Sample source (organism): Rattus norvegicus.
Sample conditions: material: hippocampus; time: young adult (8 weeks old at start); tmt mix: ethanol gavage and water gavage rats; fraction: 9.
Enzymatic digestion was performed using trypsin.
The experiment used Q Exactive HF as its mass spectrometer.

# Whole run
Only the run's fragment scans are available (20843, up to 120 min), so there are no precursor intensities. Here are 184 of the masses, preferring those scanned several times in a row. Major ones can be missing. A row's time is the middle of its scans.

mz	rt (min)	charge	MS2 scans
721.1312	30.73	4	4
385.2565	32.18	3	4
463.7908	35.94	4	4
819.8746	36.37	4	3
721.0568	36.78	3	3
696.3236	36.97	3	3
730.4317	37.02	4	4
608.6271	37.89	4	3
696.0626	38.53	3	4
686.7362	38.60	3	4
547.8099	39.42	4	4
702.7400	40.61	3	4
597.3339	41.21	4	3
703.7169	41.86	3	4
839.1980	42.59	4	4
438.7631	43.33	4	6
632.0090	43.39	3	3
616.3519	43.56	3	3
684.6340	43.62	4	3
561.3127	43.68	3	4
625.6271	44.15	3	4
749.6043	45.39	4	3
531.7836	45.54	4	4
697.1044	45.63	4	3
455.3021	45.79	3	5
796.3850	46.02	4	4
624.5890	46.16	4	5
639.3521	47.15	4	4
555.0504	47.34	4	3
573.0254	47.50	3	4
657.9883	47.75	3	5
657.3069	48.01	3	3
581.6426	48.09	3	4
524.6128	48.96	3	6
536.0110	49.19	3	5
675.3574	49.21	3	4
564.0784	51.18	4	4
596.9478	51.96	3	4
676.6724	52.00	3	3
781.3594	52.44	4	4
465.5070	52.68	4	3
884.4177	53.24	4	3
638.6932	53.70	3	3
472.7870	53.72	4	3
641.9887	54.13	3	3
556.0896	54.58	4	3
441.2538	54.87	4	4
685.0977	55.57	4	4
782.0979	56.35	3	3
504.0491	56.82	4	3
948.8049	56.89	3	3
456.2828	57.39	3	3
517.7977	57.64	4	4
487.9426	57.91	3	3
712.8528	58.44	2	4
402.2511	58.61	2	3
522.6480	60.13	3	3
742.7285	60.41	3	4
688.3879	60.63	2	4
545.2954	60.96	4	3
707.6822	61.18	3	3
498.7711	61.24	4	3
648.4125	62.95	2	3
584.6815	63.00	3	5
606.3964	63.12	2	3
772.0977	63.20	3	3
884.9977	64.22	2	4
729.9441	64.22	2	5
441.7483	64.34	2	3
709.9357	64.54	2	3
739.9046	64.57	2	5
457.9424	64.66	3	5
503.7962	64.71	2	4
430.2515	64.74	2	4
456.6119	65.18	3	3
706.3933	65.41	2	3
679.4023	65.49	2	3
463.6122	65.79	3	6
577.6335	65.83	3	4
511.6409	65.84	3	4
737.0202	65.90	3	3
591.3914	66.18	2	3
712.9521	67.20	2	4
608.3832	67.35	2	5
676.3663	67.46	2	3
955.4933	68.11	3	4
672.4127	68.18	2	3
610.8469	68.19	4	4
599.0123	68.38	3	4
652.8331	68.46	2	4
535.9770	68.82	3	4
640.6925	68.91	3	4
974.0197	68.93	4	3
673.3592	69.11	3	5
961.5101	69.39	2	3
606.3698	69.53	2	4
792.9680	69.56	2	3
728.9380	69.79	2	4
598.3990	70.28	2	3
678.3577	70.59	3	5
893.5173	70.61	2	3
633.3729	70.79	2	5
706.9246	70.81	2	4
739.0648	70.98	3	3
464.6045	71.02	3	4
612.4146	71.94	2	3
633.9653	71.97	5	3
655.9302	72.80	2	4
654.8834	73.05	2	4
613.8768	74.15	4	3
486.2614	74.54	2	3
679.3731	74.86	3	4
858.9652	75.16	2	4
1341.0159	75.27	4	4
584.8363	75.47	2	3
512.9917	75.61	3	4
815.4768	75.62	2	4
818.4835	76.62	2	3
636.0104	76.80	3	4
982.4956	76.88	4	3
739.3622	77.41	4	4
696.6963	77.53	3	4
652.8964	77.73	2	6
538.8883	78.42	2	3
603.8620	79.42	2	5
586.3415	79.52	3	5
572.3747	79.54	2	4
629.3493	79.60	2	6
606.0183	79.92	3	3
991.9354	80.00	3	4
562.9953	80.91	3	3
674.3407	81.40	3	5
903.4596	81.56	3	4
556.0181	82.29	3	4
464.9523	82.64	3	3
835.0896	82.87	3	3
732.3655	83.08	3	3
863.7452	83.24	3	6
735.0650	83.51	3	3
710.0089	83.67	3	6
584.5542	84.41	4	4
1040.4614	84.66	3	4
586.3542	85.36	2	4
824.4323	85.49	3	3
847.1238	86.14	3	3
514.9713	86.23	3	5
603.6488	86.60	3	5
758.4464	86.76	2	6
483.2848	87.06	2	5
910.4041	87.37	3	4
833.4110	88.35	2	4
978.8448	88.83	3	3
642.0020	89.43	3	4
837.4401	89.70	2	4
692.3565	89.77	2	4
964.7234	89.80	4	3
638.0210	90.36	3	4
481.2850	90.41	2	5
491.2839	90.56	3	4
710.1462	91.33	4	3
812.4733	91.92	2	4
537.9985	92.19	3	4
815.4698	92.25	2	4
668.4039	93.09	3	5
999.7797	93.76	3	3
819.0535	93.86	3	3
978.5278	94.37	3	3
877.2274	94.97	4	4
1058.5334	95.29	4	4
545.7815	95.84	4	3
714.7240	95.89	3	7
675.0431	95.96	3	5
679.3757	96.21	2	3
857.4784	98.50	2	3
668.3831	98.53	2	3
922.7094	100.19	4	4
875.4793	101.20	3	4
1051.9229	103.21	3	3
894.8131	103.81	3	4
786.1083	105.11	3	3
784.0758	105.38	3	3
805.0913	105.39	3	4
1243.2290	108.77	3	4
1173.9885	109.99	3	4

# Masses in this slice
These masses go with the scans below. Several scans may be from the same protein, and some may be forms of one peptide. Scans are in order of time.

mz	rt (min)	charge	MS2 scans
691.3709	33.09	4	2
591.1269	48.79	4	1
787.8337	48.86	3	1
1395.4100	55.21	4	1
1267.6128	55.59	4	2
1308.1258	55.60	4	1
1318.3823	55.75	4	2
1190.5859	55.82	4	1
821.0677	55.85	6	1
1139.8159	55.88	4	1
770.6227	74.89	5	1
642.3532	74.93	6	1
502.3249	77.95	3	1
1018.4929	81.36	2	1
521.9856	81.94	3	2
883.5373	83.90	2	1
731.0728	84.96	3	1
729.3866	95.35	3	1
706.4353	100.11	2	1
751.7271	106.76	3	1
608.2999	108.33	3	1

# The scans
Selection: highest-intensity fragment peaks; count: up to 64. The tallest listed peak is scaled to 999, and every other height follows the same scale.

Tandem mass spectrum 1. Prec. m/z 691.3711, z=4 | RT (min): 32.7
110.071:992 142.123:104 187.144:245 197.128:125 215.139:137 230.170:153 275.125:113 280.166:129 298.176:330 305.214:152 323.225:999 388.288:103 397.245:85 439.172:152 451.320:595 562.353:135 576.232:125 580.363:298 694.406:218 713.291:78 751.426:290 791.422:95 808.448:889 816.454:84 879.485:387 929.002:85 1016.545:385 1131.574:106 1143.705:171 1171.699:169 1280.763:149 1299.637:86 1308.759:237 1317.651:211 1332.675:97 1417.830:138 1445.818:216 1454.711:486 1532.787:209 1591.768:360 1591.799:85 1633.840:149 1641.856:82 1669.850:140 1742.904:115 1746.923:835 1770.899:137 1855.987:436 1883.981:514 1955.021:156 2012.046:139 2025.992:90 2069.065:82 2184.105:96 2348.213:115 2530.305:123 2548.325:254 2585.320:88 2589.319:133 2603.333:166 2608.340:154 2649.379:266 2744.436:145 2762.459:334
Fragment ions: immonium H at 110.07, y5 at 808.45, b12 at 1746.92, y1 at 451.32, b13 at 1883.98, y10 at 1454.71, a13 at 1855.99, y6 at 879.49, y7 at 1016.55, y11 at 1591.77, prec at 2762.46, y2 at 580.36, y4 at 751.43, internal-LT-CO at 187.14, b9 at 1308.76, y3 at 694.41, b10 at 1445.82, y9 at 1317.65, a8 at 1143.71, b8 at 1171.70, b14 at 1955.02, intact tag at 305.21, internal-HWD at 439.17, a9 at 1280.76, b15 at 2012.05, a10 at 1417.83, internal-LT at 215.14, y2-H2O at 562.35, internal-LT-H2O at 197.13, internal-HHWD at 576.23, internal-HH at 275.13, y8 at 1131.57, y5-NH3 at 791.42, y15-H2O at 2025.99, y9-H2O at 1299.64, b11++ at 816.45, b16 at 2069.07
Candidate: [TMTpro]-LTTVLTTHHHWDHAGGNEK[TMTpro]
Conf.: confident, 99%
Close rivals: none
Protein: Hydroxyacylglutathione hydrolase, mitochondrial (Hagh, O35952)

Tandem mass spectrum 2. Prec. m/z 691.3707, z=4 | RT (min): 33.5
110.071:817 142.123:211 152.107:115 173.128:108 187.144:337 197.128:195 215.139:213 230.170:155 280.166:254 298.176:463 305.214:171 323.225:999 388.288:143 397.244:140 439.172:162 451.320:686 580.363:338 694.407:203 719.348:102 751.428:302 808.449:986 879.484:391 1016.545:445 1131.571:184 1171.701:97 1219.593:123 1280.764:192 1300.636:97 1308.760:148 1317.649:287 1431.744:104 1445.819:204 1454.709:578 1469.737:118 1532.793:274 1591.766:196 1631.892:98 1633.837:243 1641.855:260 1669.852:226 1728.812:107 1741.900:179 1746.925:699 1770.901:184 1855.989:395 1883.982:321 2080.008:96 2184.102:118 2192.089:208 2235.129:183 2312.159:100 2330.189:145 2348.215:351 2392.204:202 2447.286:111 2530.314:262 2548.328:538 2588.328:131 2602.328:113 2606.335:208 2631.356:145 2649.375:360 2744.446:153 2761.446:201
The same precursor as scan 1. Shared peaks include scan 1's y4, y5, y6, y7, y8, y9, y10 and y11.
Fragment ions: y5 at 808.45, immonium H at 110.07, b12 at 1746.93, y1 at 451.32, y10 at 1454.71, y7 at 1016.55, a13 at 1855.99, y6 at 879.48, y2 at 580.36, internal-LT-CO at 187.14, b13 at 1883.98, y4 at 751.43, y9 at 1317.65, internal-LT at 215.14, b10 at 1445.82, y3 at 694.41, y11 at 1591.77, internal-LT-H2O at 197.13, a9 at 1280.76, y8 at 1131.57, intact tag at 305.21, internal-HWD at 439.17, b9 at 1308.76, y10-NH3++ at 719.35, b18 at 2312.16, b11 at 1631.89, b8 at 1171.70
Candidate: [TMTpro]-LTTVLTTHHHWDHAGGNEK[TMTpro]
Conf.: confident, 99%
Close rivals: none
Protein: Hydroxyacylglutathione hydrolase, mitochondrial (Hagh, O35952)

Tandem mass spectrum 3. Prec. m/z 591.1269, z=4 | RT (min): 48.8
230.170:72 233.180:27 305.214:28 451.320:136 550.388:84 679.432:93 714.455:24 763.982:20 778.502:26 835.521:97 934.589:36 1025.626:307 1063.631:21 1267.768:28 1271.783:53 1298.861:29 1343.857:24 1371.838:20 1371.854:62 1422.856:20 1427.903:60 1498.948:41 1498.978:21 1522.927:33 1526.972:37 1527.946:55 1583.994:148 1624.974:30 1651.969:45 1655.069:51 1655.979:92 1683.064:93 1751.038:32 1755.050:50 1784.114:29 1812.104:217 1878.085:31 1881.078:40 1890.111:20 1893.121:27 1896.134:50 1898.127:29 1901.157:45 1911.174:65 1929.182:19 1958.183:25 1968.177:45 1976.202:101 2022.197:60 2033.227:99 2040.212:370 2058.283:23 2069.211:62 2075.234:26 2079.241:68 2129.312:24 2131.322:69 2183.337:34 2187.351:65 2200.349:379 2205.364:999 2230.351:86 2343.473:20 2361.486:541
Fragment ions: prec at 2361.49, b8 at 1812.10, b6 at 1583.99, y1 at 451.32, y5 at 835.52, b7 at 1683.06, y3 at 679.43, y2 at 550.39, b9 at 1911.17, b4 at 1427.90, a7 at 1655.07, b5 at 1526.97, y6 at 934.59, y9 at 1624.97, b3 at 1298.86, a8 at 1784.11, intact tag at 305.21, y4 at 778.50, b4++ at 714.46, a5 at 1498.98, y7 at 1063.63
Candidate: [TMTpro]-K[TMTpro]K[TMTpro]EEVGVEVK[TMTpro]
Conf.: confident, 99%
Close rivals: none
Protein: F-box only protein 21 (Predicted) (Fbxo21, A6J1M6)

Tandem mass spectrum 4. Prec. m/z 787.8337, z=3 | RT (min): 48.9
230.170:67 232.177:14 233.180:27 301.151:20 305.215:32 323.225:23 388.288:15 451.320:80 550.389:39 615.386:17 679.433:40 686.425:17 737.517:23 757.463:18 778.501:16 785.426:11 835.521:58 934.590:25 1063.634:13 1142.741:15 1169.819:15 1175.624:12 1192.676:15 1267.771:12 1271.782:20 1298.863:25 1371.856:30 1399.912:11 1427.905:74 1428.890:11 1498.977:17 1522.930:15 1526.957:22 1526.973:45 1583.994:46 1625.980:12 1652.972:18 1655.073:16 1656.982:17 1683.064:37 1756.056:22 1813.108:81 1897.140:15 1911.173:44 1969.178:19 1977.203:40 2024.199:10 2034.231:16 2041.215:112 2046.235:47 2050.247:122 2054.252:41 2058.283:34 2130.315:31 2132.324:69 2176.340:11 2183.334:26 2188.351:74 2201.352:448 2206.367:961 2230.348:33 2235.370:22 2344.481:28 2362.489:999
The same neutral mass as scan 3, at another charge and at about the same time. The peaks in common include scan 3's b9, y1, y2, y3, y4, y5, y6 and y7.
Fragment ions: y1 at 451.32, b4 at 1427.91, y5 at 835.52, b6 at 1583.99, b5 at 1526.97, b9 at 1911.17, y3 at 679.43, y2 at 550.39, b7 at 1683.06, intact tag at 305.22, b3 at 1298.86, y6 at 934.59, b1 at 737.52, a5 at 1498.98, y4 at 778.50, a7 at 1655.07, y8 at 1192.68, b2 at 1169.82, y7 at 1063.63, a4 at 1399.91
Candidate: [TMTpro]-K[TMTpro]K[TMTpro]EEVGVEVK[TMTpro]
Conf.: fairly confident, 90%
Close rivals: none
Protein: F-box only protein 21 (Predicted) (Fbxo21, A6J1M6)

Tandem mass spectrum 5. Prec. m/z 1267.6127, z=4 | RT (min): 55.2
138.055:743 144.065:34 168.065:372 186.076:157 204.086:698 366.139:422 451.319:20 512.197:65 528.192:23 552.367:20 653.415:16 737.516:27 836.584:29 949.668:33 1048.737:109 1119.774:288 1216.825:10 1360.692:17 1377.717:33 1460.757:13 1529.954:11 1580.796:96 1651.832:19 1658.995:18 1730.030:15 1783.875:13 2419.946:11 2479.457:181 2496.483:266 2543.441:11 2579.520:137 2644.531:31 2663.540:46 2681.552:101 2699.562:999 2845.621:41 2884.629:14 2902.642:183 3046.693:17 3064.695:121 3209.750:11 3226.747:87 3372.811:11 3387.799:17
Fragment ions: Y1 at 2699.56, HexNAc fragment at 138.06, HexNAc at 204.09, HexHexNAc at 366.14, HexNAc-2H2O at 168.07, b5 at 1119.77, Y0 at 2496.48, Y2 at 2902.64, HexNAc-H2O at 186.08, Y3 at 3064.70, b4 at 1048.74, Y4 at 3226.75, HexHexNAcFuc at 512.20, Y1+Fuc at 2845.62, HexNAc fragment at 144.07, y10 at 1377.72, b3 at 949.67, b2 at 836.58, b1 at 737.52, Hex2HexNAc at 528.19, y2 at 552.37, y1 at 451.32, b10 at 1659.00, y10-NH3 at 1360.69, y3 at 653.42, b11 at 1730.03, b9 at 1529.95, b6 at 1216.83
Candidate: [TMTpro]-K[TMTpro]VLVAPPSEEANTTK[TMTpro] plus an N-glycan near 2571 Da; its composition is open
Conf.: fairly confident, 90%
Close rivals: none
Protein: Excitatory amino acid transporter 2 (Slc1a2, P31596)

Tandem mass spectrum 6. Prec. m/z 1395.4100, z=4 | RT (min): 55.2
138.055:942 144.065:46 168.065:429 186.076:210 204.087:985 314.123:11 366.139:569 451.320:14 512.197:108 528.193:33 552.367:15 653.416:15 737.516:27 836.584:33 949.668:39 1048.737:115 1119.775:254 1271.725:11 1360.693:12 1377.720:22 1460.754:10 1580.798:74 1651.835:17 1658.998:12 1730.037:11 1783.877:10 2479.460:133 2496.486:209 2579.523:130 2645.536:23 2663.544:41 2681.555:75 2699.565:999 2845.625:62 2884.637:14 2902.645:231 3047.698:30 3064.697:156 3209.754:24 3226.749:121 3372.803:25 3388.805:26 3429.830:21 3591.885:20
Fragment ions: Y1 at 2699.57, HexNAc at 204.09, HexNAc fragment at 138.06, HexHexNAc at 366.14, HexNAc-2H2O at 168.07, b5 at 1119.78, Y2 at 2902.65, HexNAc-H2O at 186.08, Y0 at 2496.49, Y3 at 3064.70, Y4 at 3226.75, b4 at 1048.74, HexHexNAcFuc at 512.20, Y1+Fuc at 2845.63, HexNAc fragment at 144.07, b3 at 949.67, Hex2HexNAc at 528.19, b2 at 836.58, b1 at 737.52, Y5 at 3388.81, y10 at 1377.72, y2 at 552.37, y3 at 653.42, y1 at 451.32, y10-NH3 at 1360.69, b10 at 1659.00, b11 at 1730.04
Candidate: [TMTpro]-K[TMTpro]VLVAPPSEEANTTK[TMTpro] carrying about 3082 Da of N-glycan of unsettled composition
Conf.: fairly confident, 90%
Close rivals: none
Protein: Excitatory amino acid transporter 2 (Slc1a2, P31596)

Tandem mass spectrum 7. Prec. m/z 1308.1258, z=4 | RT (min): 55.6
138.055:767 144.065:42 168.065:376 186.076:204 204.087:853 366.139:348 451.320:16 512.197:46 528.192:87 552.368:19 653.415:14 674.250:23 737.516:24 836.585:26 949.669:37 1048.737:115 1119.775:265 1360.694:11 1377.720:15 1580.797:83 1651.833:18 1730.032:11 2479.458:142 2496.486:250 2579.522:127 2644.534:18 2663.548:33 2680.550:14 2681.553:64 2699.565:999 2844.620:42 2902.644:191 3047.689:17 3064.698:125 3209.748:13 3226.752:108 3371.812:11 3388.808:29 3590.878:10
Fragment ions: Y1 at 2699.57, HexNAc at 204.09, HexNAc fragment at 138.06, HexNAc-2H2O at 168.07, HexHexNAc at 366.14, b5 at 1119.78, Y0 at 2496.49, HexNAc-H2O at 186.08, Y2 at 2902.64, Y3 at 3064.70, b4 at 1048.74, Y4 at 3226.75, Hex2HexNAc at 528.19, HexHexNAcFuc at 512.20, HexNAc fragment at 144.07, b3 at 949.67, Y5 at 3388.81, b2 at 836.59, b1 at 737.52, y2 at 552.37, y1 at 451.32, y10 at 1377.72, y3 at 653.42, b11 at 1730.03, y10-NH3 at 1360.69
Candidate: [TMTpro]-K[TMTpro]VLVAPPSEEANTTK[TMTpro] with an N-glycan of about 2733 Da, composition not settled
Conf.: fairly confident, 90%
Close rivals: none
Protein: Excitatory amino acid transporter 2 (Slc1a2, P31596)

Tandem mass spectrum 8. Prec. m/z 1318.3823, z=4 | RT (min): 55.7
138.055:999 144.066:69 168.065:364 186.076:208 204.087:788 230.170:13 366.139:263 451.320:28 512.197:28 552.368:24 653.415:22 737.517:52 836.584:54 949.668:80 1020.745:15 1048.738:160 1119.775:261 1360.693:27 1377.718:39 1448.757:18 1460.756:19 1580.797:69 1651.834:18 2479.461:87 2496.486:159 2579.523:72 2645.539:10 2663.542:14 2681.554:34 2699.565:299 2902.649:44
Fragment ions: HexNAc fragment at 138.06, HexNAc at 204.09, HexNAc-2H2O at 168.07, Y1 at 2699.57, HexHexNAc at 366.14, b5 at 1119.78, HexNAc-H2O at 186.08, b4 at 1048.74, Y0 at 2496.49, b3 at 949.67, HexNAc fragment at 144.07, b2 at 836.58, b1 at 737.52, Y2 at 2902.65, y10 at 1377.72, y1 at 451.32, HexHexNAcFuc at 512.20, y10-NH3 at 1360.69, y2 at 552.37, y3 at 653.42, y11 at 1448.76, a4 at 1020.75
Candidate: [TMTpro]-K[TMTpro]VLVAPPSEEANTTK[TMTpro] plus an N-glycan near 2774 Da; its composition is open
Conf.: fairly confident, 90%
Close rivals: none
Protein: Excitatory amino acid transporter 2 (Slc1a2, P31596)

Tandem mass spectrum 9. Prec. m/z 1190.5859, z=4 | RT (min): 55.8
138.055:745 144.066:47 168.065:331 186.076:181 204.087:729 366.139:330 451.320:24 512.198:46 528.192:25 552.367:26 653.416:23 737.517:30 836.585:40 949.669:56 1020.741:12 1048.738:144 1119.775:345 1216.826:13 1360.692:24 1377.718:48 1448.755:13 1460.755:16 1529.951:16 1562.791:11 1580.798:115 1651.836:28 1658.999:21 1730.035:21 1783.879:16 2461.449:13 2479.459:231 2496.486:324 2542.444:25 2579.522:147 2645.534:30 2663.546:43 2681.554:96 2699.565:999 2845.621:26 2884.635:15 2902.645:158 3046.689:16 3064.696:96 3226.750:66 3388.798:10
Fragment ions: Y1 at 2699.57, HexNAc fragment at 138.06, HexNAc at 204.09, b5 at 1119.78, HexNAc-2H2O at 168.07, HexHexNAc at 366.14, Y0 at 2496.49, HexNAc-H2O at 186.08, Y2 at 2902.65, b4 at 1048.74, Y3 at 3064.70, Y4 at 3226.75, b3 at 949.67, y10 at 1377.72, HexNAc fragment at 144.07, HexHexNAcFuc at 512.20, b2 at 836.59, b1 at 737.52, y2 at 552.37, Y1+Fuc at 2845.62, Hex2HexNAc at 528.19, y10-NH3 at 1360.69, y1 at 451.32, y3 at 653.42, b10 at 1659.00, b11 at 1730.04, b9 at 1529.95, y11 at 1448.76, b6 at 1216.83, a4 at 1020.74, Y5 at 3388.80
Candidate: [TMTpro]-K[TMTpro]VLVAPPSEEANTTK[TMTpro], glycosylated (about 2263 Da of glycan, composition uncertain)
Conf.: fairly confident, 90%
Close rivals: none
Protein: Excitatory amino acid transporter 2 (Slc1a2, P31596)

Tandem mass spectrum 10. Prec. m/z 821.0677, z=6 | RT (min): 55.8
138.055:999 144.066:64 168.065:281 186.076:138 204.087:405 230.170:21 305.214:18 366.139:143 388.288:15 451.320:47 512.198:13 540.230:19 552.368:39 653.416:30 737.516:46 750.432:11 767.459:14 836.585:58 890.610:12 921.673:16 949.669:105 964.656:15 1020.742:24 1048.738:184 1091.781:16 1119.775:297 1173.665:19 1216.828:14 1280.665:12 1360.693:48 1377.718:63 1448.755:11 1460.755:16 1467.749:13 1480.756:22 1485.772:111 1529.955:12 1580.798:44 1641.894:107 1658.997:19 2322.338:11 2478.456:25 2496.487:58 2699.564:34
Fragment ions: HexNAc fragment at 138.06, HexNAc at 204.09, b5 at 1119.78, HexNAc-2H2O at 168.07, b4 at 1048.74, HexHexNAc at 366.14, HexNAc-H2O at 186.08, b3 at 949.67, HexNAc fragment at 144.07, y10 at 1377.72, Y0 at 2496.49, b2 at 836.59, y10-NH3 at 1360.69, y1 at 451.32, b1 at 737.52, y2 at 552.37, Y1 at 2699.56, y3 at 653.42, a4 at 1020.74, internal-PPSEE at 540.23, b10 at 1659.00, intact tag at 305.21, a5 at 1091.78, a3 at 921.67, b6 at 1216.83, y4 at 767.46, HexHexNAcFuc at 512.20, y9 at 1280.67, b9 at 1529.96, y4-NH3 at 750.43, y11 at 1448.76
Candidate: [TMTpro]-K[TMTpro]VLVAPPSEEANTTK[TMTpro], glycosylated (about 2425 Da of glycan, composition uncertain)
Conf.: fairly confident, 90%
Close rivals: none
Protein: Excitatory amino acid transporter 2 (Slc1a2, P31596)

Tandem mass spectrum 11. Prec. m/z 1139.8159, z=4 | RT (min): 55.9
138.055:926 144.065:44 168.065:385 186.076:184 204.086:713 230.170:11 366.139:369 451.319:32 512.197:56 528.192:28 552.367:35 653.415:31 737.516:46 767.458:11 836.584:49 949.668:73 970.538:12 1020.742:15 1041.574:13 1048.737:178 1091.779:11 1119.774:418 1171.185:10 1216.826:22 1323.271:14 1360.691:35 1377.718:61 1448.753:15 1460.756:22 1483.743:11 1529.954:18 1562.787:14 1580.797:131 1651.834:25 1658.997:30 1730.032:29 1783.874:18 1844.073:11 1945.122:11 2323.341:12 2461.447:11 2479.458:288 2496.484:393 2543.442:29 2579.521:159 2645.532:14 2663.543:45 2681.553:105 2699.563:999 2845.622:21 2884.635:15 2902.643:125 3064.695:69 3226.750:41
Fragment ions: Y1 at 2699.56, HexNAc fragment at 138.06, HexNAc at 204.09, b5 at 1119.77, Y0 at 2496.48, HexNAc-2H2O at 168.07, HexHexNAc at 366.14, HexNAc-H2O at 186.08, b4 at 1048.74, Y2 at 2902.64, b3 at 949.67, Y3 at 3064.70, y10 at 1377.72, HexHexNAcFuc at 512.20, b2 at 836.58, b1 at 737.52, HexNAc fragment at 144.07, Y4 at 3226.75, y2 at 552.37, y10-NH3 at 1360.69, y1 at 451.32, y3 at 653.42, b10 at 1659.00, b11 at 1730.03, Hex2HexNAc at 528.19, b6 at 1216.83, Y1+Fuc at 2845.62, b9 at 1529.95, y11 at 1448.75, a4 at 1020.74, a5 at 1091.78, b12 at 1844.07, y4 at 767.46, b13 at 1945.12
Candidate: [TMTpro]-K[TMTpro]VLVAPPSEEANTTK[TMTpro] carrying about 2060 Da of N-glycan of unsettled composition
Conf.: fairly confident, 90%
Close rivals: none
Protein: Excitatory amino acid transporter 2 (Slc1a2, P31596)

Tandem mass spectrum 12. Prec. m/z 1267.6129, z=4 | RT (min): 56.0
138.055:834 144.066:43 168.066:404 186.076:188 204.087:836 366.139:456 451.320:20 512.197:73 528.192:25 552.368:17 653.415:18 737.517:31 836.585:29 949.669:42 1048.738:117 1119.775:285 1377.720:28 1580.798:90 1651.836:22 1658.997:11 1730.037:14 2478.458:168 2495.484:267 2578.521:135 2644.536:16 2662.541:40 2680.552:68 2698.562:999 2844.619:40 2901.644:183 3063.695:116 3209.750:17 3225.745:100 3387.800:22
Fragment ions: no assignments
Candidate: no reliable match

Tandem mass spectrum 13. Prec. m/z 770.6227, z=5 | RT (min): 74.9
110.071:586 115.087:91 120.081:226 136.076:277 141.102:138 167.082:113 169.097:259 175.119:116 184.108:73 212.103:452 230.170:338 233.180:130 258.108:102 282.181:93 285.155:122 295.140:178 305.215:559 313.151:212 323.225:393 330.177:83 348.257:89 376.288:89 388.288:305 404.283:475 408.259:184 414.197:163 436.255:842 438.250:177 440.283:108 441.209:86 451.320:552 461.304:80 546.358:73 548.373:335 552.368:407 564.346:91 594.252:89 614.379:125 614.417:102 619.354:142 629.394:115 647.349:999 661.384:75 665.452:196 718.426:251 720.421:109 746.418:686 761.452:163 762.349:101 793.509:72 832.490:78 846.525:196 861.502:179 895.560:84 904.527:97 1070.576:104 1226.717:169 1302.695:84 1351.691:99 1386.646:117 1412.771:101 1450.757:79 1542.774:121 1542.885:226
Fragment ions: b3 at 647.35, b1 at 436.26, b4 at 746.42, immonium H at 110.07, intact tag at 305.22, y1 at 451.32, y2 at 552.37, immonium Y at 136.08, a4 at 718.43, internal-PNT at 313.15, y3 at 665.45, a1 at 408.26, internal-PNT-H2O at 295.14, a3 at 619.35, internal-PAI at 282.18, internal-PTEEH at 594.25, internal-PNTQ at 441.21, b11-NH3 at 1450.76, y4 at 793.51
Candidate: [TMTpro]-MPNVPNTQPAIMK[TMTpro]PTEEHPAYTQITK[TMTpro]
Conf.: fairly confident, 90%
Close rivals: none
Protein: Secretory carrier-associated membrane protein 1 (Scamp1, P56603)

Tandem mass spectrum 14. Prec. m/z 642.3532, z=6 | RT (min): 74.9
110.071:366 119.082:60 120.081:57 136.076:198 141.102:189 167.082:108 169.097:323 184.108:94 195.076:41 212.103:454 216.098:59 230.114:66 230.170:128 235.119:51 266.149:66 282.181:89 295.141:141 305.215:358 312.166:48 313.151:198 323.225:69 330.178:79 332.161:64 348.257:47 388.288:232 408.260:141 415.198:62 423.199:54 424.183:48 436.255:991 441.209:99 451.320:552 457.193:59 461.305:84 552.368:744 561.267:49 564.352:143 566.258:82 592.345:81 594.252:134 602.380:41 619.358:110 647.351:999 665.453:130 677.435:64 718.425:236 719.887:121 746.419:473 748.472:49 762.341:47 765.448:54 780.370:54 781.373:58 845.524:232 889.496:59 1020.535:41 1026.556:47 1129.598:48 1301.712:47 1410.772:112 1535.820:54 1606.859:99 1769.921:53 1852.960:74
The same neutral mass as scan 13, at another charge and at about the same time. Shared peaks include that scan's b1, b3, b4, y1, y2 and y3.
Fragment ions: b3 at 647.35, b1 at 436.26, y2 at 552.37, y1 at 451.32, b4 at 746.42, internal-PN at 212.10, immonium H at 110.07, intact tag at 305.22, internal-PA at 169.10, a4 at 718.43, internal-PAIMK[TMTpro] at 845.52, internal-PNT at 313.15, immonium Y at 136.08, internal-PA-CO at 141.10, internal-MK[TMTpro] at 564.35, internal-PNT-H2O at 295.14, a1 at 408.26, internal-PTEEH at 594.25, y3 at 665.45, a3 at 619.36, internal-PNTQ at 441.21, internal-PN-CO at 184.11, internal-PAI at 282.18, internal-TQ at 230.11, internal-PAY at 332.16, internal-IMK[TMTpro] at 677.44, internal-NT at 216.10, internal-PTEE at 457.19, internal-HP at 235.12, internal-PAYTQ at 561.27, internal-AIMK[TMTpro] at 748.47
Candidate: [TMTpro]-MPNVPNTQPAIMK[TMTpro]PTEEHPAYTQITK[TMTpro]
Conf.: tentative, 60%
Close rivals: none
Protein: Secretory carrier-associated membrane protein 1 (Scamp1, P56603), if the peptide is right

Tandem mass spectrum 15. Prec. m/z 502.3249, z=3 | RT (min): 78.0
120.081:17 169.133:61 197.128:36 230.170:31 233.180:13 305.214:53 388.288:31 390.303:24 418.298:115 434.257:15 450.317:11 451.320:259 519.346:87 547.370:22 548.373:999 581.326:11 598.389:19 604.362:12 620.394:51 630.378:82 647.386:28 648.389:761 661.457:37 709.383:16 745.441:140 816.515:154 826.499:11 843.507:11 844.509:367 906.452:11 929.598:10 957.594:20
Fragment ions: y2 at 548.37, b3 at 648.39, b5 at 844.51, y1 at 451.32, a5 at 816.52, b4 at 745.44, b1 at 418.30, b2 at 519.35, b3-H2O at 630.38, internal-PV-CO at 169.13, intact tag at 305.21, a3 at 620.39, y3 at 661.46, internal-PV at 197.13, a1 at 390.30, b6 at 957.59, b5-H2O at 826.50, a6 at 929.60
Candidate: [TMTpro]-LTEPVIPK[TMTpro]
Conf.: confident, 99%
Close rivals: none
Protein: Lysosomal acid phosphatase (Acp2, P20611)

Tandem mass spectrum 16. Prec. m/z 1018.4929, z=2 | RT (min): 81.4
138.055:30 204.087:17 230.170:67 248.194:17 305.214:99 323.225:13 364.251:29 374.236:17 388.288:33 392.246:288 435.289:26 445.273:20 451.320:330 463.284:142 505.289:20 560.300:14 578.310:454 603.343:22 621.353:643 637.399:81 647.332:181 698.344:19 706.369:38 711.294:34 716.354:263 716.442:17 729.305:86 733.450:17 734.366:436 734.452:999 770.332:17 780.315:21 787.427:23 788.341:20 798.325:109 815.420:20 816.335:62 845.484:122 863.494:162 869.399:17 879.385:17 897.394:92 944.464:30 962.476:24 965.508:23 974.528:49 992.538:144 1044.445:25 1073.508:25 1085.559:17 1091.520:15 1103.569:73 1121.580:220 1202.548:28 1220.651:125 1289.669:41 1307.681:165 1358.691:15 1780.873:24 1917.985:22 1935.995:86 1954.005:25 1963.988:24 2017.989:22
Fragment ions: y3 at 734.45, b3 at 578.31, y1 at 451.32, b1 at 392.25, y6 at 1121.58, y8 at 1307.68, y4 at 863.49, y5 at 992.54, b2 at 463.28, y7 at 1220.65, y4-H2O at 845.48, b5-H2O at 798.33, intact tag at 305.21, b6-H2O at 897.39, b4 at 729.31, y2 at 637.40, y6-H2O at 1103.57, b5 at 816.34, y5-H2O at 974.53, y8-H2O at 1289.67, b4-H2O at 711.29, a1 at 364.25, a2 at 435.29, b7 at 1044.45, b2-H2O at 445.27, a5 at 788.34, y3-H2O at 716.44, b3-H2O at 560.30
Candidate: [TMTpro]-SADC[Trioxidation]SVEEEPWK[TMTpro]
Conf.: fairly confident, 90%
Close rivals: none
Protein: Excitatory amino acid transporter 2 (Slc1a2, P31596)

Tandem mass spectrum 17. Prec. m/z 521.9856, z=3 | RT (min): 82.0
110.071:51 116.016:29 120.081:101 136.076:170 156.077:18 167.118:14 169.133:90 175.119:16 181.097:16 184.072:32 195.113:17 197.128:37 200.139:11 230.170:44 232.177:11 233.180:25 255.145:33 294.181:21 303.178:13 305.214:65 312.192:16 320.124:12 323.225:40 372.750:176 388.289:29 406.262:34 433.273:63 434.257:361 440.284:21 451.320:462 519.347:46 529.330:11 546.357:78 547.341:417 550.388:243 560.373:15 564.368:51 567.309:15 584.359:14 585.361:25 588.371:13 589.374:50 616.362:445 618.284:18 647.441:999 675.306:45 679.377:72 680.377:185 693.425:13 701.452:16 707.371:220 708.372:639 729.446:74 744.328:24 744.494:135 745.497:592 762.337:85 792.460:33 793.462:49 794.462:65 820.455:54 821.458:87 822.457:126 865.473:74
Fragment ions: y3 at 647.44, y1 at 451.32, b2 at 547.34, b1 at 434.26, y2 at 550.39, b3 at 707.37, y4++ at 372.75, y4 at 744.49, internal-PV-CO at 169.13, a3 at 679.38, intact tag at 305.21, b4 at 820.46, a2 at 519.35, internal-PV at 197.13, a1 at 406.26, a4 at 792.46, internal-PPV at 294.18, internal-PP at 195.11, internal-PP-CO at 167.12, b2-H2O at 529.33
Candidate: [TMTpro]-ELC[Carbamidomethyl]LPPVK[TMTpro]
Conf.: confident, 99%
Close rivals: none
Protein: Iron-sulfur cluster assembly enzyme ISCU (Iscu, F6T7V8)

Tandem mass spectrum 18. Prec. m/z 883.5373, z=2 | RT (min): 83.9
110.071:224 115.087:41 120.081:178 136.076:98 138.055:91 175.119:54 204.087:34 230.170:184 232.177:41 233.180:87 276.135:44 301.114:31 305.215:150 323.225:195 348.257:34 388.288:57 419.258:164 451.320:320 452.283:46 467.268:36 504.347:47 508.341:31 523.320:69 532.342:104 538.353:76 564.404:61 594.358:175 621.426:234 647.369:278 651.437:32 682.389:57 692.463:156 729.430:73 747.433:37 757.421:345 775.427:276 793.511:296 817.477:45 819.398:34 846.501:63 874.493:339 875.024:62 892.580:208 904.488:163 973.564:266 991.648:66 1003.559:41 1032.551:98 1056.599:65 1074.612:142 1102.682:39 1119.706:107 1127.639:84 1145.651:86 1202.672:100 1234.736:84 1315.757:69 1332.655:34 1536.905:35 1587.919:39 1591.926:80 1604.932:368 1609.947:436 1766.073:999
Fragment ions: prec at 1766.07, b4-H2O at 757.42, b5 at 874.49, y1 at 451.32, y5 at 793.51, b3 at 647.37, b4 at 775.43, b6 at 973.56, y3 at 621.43, y6 at 892.58, b1 at 419.26, y4 at 692.46, intact tag at 305.22, b7 at 1074.61, y8 at 1119.71, b2 at 532.34, b9 at 1202.67, b8 at 1145.65, y9 at 1234.74, b8-H2O at 1127.64, b10 at 1315.76, y7 at 991.65, b7-H2O at 1056.60, a5 at 846.50, prec-NH3++ at 875.02, y2 at 564.40, a2 at 504.35, y8-NH3 at 1102.68, a4 at 747.43
Candidate: [TMTpro]-NIDQVVTAGLK[TMTpro]
Conf.: confident, 99%
Close rivals: none
Protein: Glutathione hydrolase 1 proenzyme (Ggt1, P07314)

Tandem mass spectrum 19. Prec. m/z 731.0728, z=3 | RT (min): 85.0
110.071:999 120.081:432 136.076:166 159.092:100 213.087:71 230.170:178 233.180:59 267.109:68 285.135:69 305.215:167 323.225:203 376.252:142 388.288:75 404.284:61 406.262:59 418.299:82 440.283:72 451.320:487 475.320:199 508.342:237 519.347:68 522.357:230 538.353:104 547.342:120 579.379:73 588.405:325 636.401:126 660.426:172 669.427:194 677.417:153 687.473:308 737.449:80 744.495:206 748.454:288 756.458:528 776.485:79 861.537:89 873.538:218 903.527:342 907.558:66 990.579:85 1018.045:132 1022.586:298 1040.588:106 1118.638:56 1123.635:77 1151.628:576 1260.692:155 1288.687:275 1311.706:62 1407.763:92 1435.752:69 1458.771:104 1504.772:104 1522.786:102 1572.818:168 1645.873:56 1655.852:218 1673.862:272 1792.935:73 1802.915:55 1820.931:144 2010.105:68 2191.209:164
Fragment ions: immonium H at 110.07, b8 at 1151.63, y4 at 756.46, y1 at 451.32, immonium F at 120.08, y5 at 903.53, b3 at 588.41, b4 at 687.47, b7 at 1022.59, b9 at 1288.69, y2 at 522.36, b5 at 744.50, b2 at 475.32, y3 at 669.43, intact tag at 305.22, immonium Y at 136.08, prec at 2191.21, a9 at 1260.69, b1 at 376.25, y6 at 1040.59, b11-H2O at 1504.77, b11 at 1522.79, a10 at 1407.76, a8 at 1123.64, b10 at 1435.75, internal-HF at 285.14, internal-EH at 267.11, b6 at 907.56
Candidate: [TMTpro]-AVLVGYDEHFSFAK[TMTpro]
Conf.: confident, 99%
Close rivals: none
Protein: Chronophin (Pdxp, Q8VD52)

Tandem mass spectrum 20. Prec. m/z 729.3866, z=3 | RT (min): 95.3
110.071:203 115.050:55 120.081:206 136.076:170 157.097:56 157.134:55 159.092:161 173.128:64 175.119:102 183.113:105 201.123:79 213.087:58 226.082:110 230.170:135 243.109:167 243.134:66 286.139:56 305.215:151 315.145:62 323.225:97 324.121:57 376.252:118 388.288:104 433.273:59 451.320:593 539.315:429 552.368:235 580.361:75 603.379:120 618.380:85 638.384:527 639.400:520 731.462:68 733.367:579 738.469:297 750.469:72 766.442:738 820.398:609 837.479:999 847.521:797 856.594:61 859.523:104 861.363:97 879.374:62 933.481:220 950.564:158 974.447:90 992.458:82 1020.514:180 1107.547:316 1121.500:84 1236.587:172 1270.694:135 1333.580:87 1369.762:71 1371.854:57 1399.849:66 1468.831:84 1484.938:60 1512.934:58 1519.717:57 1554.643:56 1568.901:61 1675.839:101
Fragment ions: b5 at 837.48, b4 at 766.44, y8 at 820.40, y7 at 733.37, b3 at 638.38, b2 at 539.32, y11 at 1107.55, y9 at 933.48, y10 at 1020.51, y12 at 1236.59, immonium Y at 136.08, b6 at 950.56, intact tag at 305.22, b1 at 376.25, internal-SL-H2O at 183.11, y1 at 175.12, internal-SL at 201.12, internal-LE at 243.13, internal-SL-CO at 173.13
Candidate: [TMTpro]-AYVQALESSLSPMSATAR
Conf.: confident, 99%
Close rivals: none
Protein: BBSome complex member BBS1 (Bbs1, A6HZ05)

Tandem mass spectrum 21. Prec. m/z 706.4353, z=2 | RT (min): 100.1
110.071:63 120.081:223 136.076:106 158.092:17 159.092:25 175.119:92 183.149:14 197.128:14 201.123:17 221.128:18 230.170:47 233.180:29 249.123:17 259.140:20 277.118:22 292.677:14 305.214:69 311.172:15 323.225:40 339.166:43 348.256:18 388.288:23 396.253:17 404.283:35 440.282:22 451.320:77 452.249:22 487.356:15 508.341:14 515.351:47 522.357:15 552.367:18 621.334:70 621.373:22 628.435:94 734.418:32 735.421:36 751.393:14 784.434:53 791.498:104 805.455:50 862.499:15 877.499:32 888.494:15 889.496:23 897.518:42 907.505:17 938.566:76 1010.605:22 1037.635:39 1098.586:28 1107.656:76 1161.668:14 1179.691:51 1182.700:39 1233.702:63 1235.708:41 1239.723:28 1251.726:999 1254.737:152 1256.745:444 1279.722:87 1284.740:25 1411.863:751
Fragment ions: prec at 1411.86, immonium F at 120.08, immonium Y at 136.08, b4 at 791.50, b3 at 628.44, y1 at 175.12, b5 at 938.57, intact tag at 305.21, y6 at 784.43, b2 at 515.35, y7 at 897.52, b6 at 1037.64, y8 at 1010.61, y5 at 621.37, y2-NH3 at 259.14, y1-NH3 at 158.09, a2 at 487.36
Candidate: [TMTpro]-PLIYFVVTR
Conf.: confident, 99%
Close rivals: none
Protein: Excitatory amino acid transporter 2 (Slc1a2, P31596)

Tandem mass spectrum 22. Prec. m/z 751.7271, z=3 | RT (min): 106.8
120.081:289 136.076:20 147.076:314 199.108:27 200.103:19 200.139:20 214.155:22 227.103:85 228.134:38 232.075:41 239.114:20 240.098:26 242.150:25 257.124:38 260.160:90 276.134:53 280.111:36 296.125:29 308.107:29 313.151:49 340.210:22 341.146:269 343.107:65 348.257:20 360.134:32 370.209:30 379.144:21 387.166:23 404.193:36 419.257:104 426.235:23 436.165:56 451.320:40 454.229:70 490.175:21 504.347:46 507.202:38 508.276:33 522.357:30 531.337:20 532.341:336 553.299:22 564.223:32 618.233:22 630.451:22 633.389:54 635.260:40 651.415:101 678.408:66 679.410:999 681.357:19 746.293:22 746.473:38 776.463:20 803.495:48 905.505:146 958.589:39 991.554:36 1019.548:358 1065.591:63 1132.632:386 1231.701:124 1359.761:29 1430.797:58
Fragment ions: b3 at 679.41, b7 at 1132.63, b6 at 1019.55, b2 at 532.34, y1 at 147.08, immonium F at 120.08, internal-PEN at 341.15, b5 at 905.51, b8 at 1231.70, b1 at 419.26, a3 at 651.42, y2 at 260.16, internal-PE at 227.10, internal-PENL at 454.23, b10 at 1430.80, internal-C[Carbamidomethyl]FQ at 436.17, internal-FQ at 276.13, a2 at 504.35, internal-AC[Carbamidomethyl] at 232.08, internal-QQ at 257.12, internal-NL at 228.13, internal-QAC[Carbamidomethyl]F at 507.20, a6 at 991.55, internal-FQQ at 404.19, internal-C[Carbamidomethyl]F-CO at 280.11, internal-QAC[Carbamidomethyl] at 360.13, internal-C[Carbamidomethyl]FQQ at 564.22, y3-H2O at 370.21, b9 at 1359.76, internal-C[Carbamidomethyl]F at 308.11, internal-PE-CO at 199.11, y2-H2O at 242.15, internal-PENLV at 553.30, internal-AC[Carbamidomethyl]F at 379.14, internal-NL-CO at 200.14, b4 at 776.46, internal-QA at 200.10, internal-PENLVQ at 681.36
Candidate: [TMTpro]-NLFPENLVQAC[Carbamidomethyl]FQQIQ
Conf.: confident, 99%
Close rivals: none
Protein: Excitatory amino acid transporter 2 (Slc1a2, P31596)

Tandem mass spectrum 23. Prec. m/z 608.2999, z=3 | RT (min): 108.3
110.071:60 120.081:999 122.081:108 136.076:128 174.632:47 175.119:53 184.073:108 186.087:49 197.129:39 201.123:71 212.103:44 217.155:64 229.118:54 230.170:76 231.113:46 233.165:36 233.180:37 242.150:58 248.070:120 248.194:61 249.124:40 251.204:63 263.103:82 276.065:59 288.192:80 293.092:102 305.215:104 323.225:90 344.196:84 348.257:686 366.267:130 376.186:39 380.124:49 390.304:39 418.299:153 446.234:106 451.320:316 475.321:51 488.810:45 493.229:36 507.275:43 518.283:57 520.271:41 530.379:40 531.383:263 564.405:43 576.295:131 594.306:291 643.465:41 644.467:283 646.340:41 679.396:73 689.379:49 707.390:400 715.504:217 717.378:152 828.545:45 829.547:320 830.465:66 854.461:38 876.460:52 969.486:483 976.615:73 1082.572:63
Fragment ions: immonium F at 120.08, b6 at 969.49, b4 at 707.39, b3 at 594.31, b3-H2O at 576.30, intact tag at 305.22, y2 at 293.09, a4 at 679.40, b7 at 1082.57, y2-NH3 at 276.07, y3 at 380.12, b4-H2O at 689.38, b2 at 507.28, internal-LFD at 376.19, b5 at 854.46
Candidate: [TMTpro]-DSSLFDIFTLSC[Carbamidomethyl]N
Conf.: confident, 99%
Close rivals: none
Protein: Exportin 7 (Xpo7, F1LQM9)

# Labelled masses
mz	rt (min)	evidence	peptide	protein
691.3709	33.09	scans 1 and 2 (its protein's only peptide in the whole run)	[TMTpro]-LTTVLTTHHHWDHAGGNEK[TMTpro]	Hagh (rests on one peptide)
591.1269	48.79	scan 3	[TMTpro]-K[TMTpro]K[TMTpro]EEVGVEVK[TMTpro]	Fbxo21
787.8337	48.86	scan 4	[TMTpro]-K[TMTpro]K[TMTpro]EEVGVEVK[TMTpro]	Fbxo21
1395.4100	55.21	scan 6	[TMTpro]-K[TMTpro]VLVAPPSEEANTTK[TMTpro] with an N-glycan of about 3082 Da, composition not settled	Slc1a2
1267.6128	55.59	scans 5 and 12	[TMTpro]-K[TMTpro]VLVAPPSEEANTTK[TMTpro] carrying about 2571 Da of N-glycan of unsettled composition	Slc1a2
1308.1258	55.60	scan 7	[TMTpro]-K[TMTpro]VLVAPPSEEANTTK[TMTpro] carrying about 2733 Da of N-glycan of unsettled composition	Slc1a2
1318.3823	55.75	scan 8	[TMTpro]-K[TMTpro]VLVAPPSEEANTTK[TMTpro] carrying about 2774 Da of N-glycan of unsettled composition	Slc1a2
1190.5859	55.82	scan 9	[TMTpro]-K[TMTpro]VLVAPPSEEANTTK[TMTpro], glycosylated (about 2263 Da of glycan, composition uncertain)	Slc1a2
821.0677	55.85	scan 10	[TMTpro]-K[TMTpro]VLVAPPSEEANTTK[TMTpro] with an N-glycan of about 2425 Da, composition not settled	Slc1a2
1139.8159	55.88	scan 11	[TMTpro]-K[TMTpro]VLVAPPSEEANTTK[TMTpro] plus an N-glycan near 2060 Da; its composition is open	Slc1a2
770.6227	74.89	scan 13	[TMTpro]-MPNVPNTQPAIMK[TMTpro]PTEEHPAYTQITK[TMTpro]	Scamp1
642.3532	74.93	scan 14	[TMTpro]-MPNVPNTQPAIMK[TMTpro]PTEEHPAYTQITK[TMTpro] (uncertain)	Scamp1, if the peptide is right
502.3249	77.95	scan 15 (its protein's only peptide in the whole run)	[TMTpro]-LTEPVIPK[TMTpro]	Acp2 (rests on one peptide)
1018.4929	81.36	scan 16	[TMTpro]-SADC[Trioxidation]SVEEEPWK[TMTpro]	Slc1a2
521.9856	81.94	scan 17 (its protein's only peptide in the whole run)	[TMTpro]-ELC[Carbamidomethyl]LPPVK[TMTpro]	Iscu (rests on one peptide)
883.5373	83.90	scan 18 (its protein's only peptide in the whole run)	[TMTpro]-NIDQVVTAGLK[TMTpro]	Ggt1 (rests on one peptide)
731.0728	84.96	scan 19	[TMTpro]-AVLVGYDEHFSFAK[TMTpro]	Pdxp
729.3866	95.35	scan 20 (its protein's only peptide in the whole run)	[TMTpro]-AYVQALESSLSPMSATAR	Bbs1 (rests on one peptide)
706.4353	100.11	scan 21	[TMTpro]-PLIYFVVTR	Slc1a2
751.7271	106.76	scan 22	[TMTpro]-NLFPENLVQAC[Carbamidomethyl]FQQIQ	Slc1a2
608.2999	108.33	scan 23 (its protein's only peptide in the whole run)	[TMTpro]-DSSLFDIFTLSC[Carbamidomethyl]N	Xpo7 (rests on one peptide)

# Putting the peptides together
- Scans 5, 6, 7, 8, 9, 10, 11, 16, 21 and 22: 4 peptides of Excitatory amino acid transporter 2 (Slc1a2, P31596). These scans cover residues 174-189, 194-208, 332-340 and 559-570 of its 573 residues.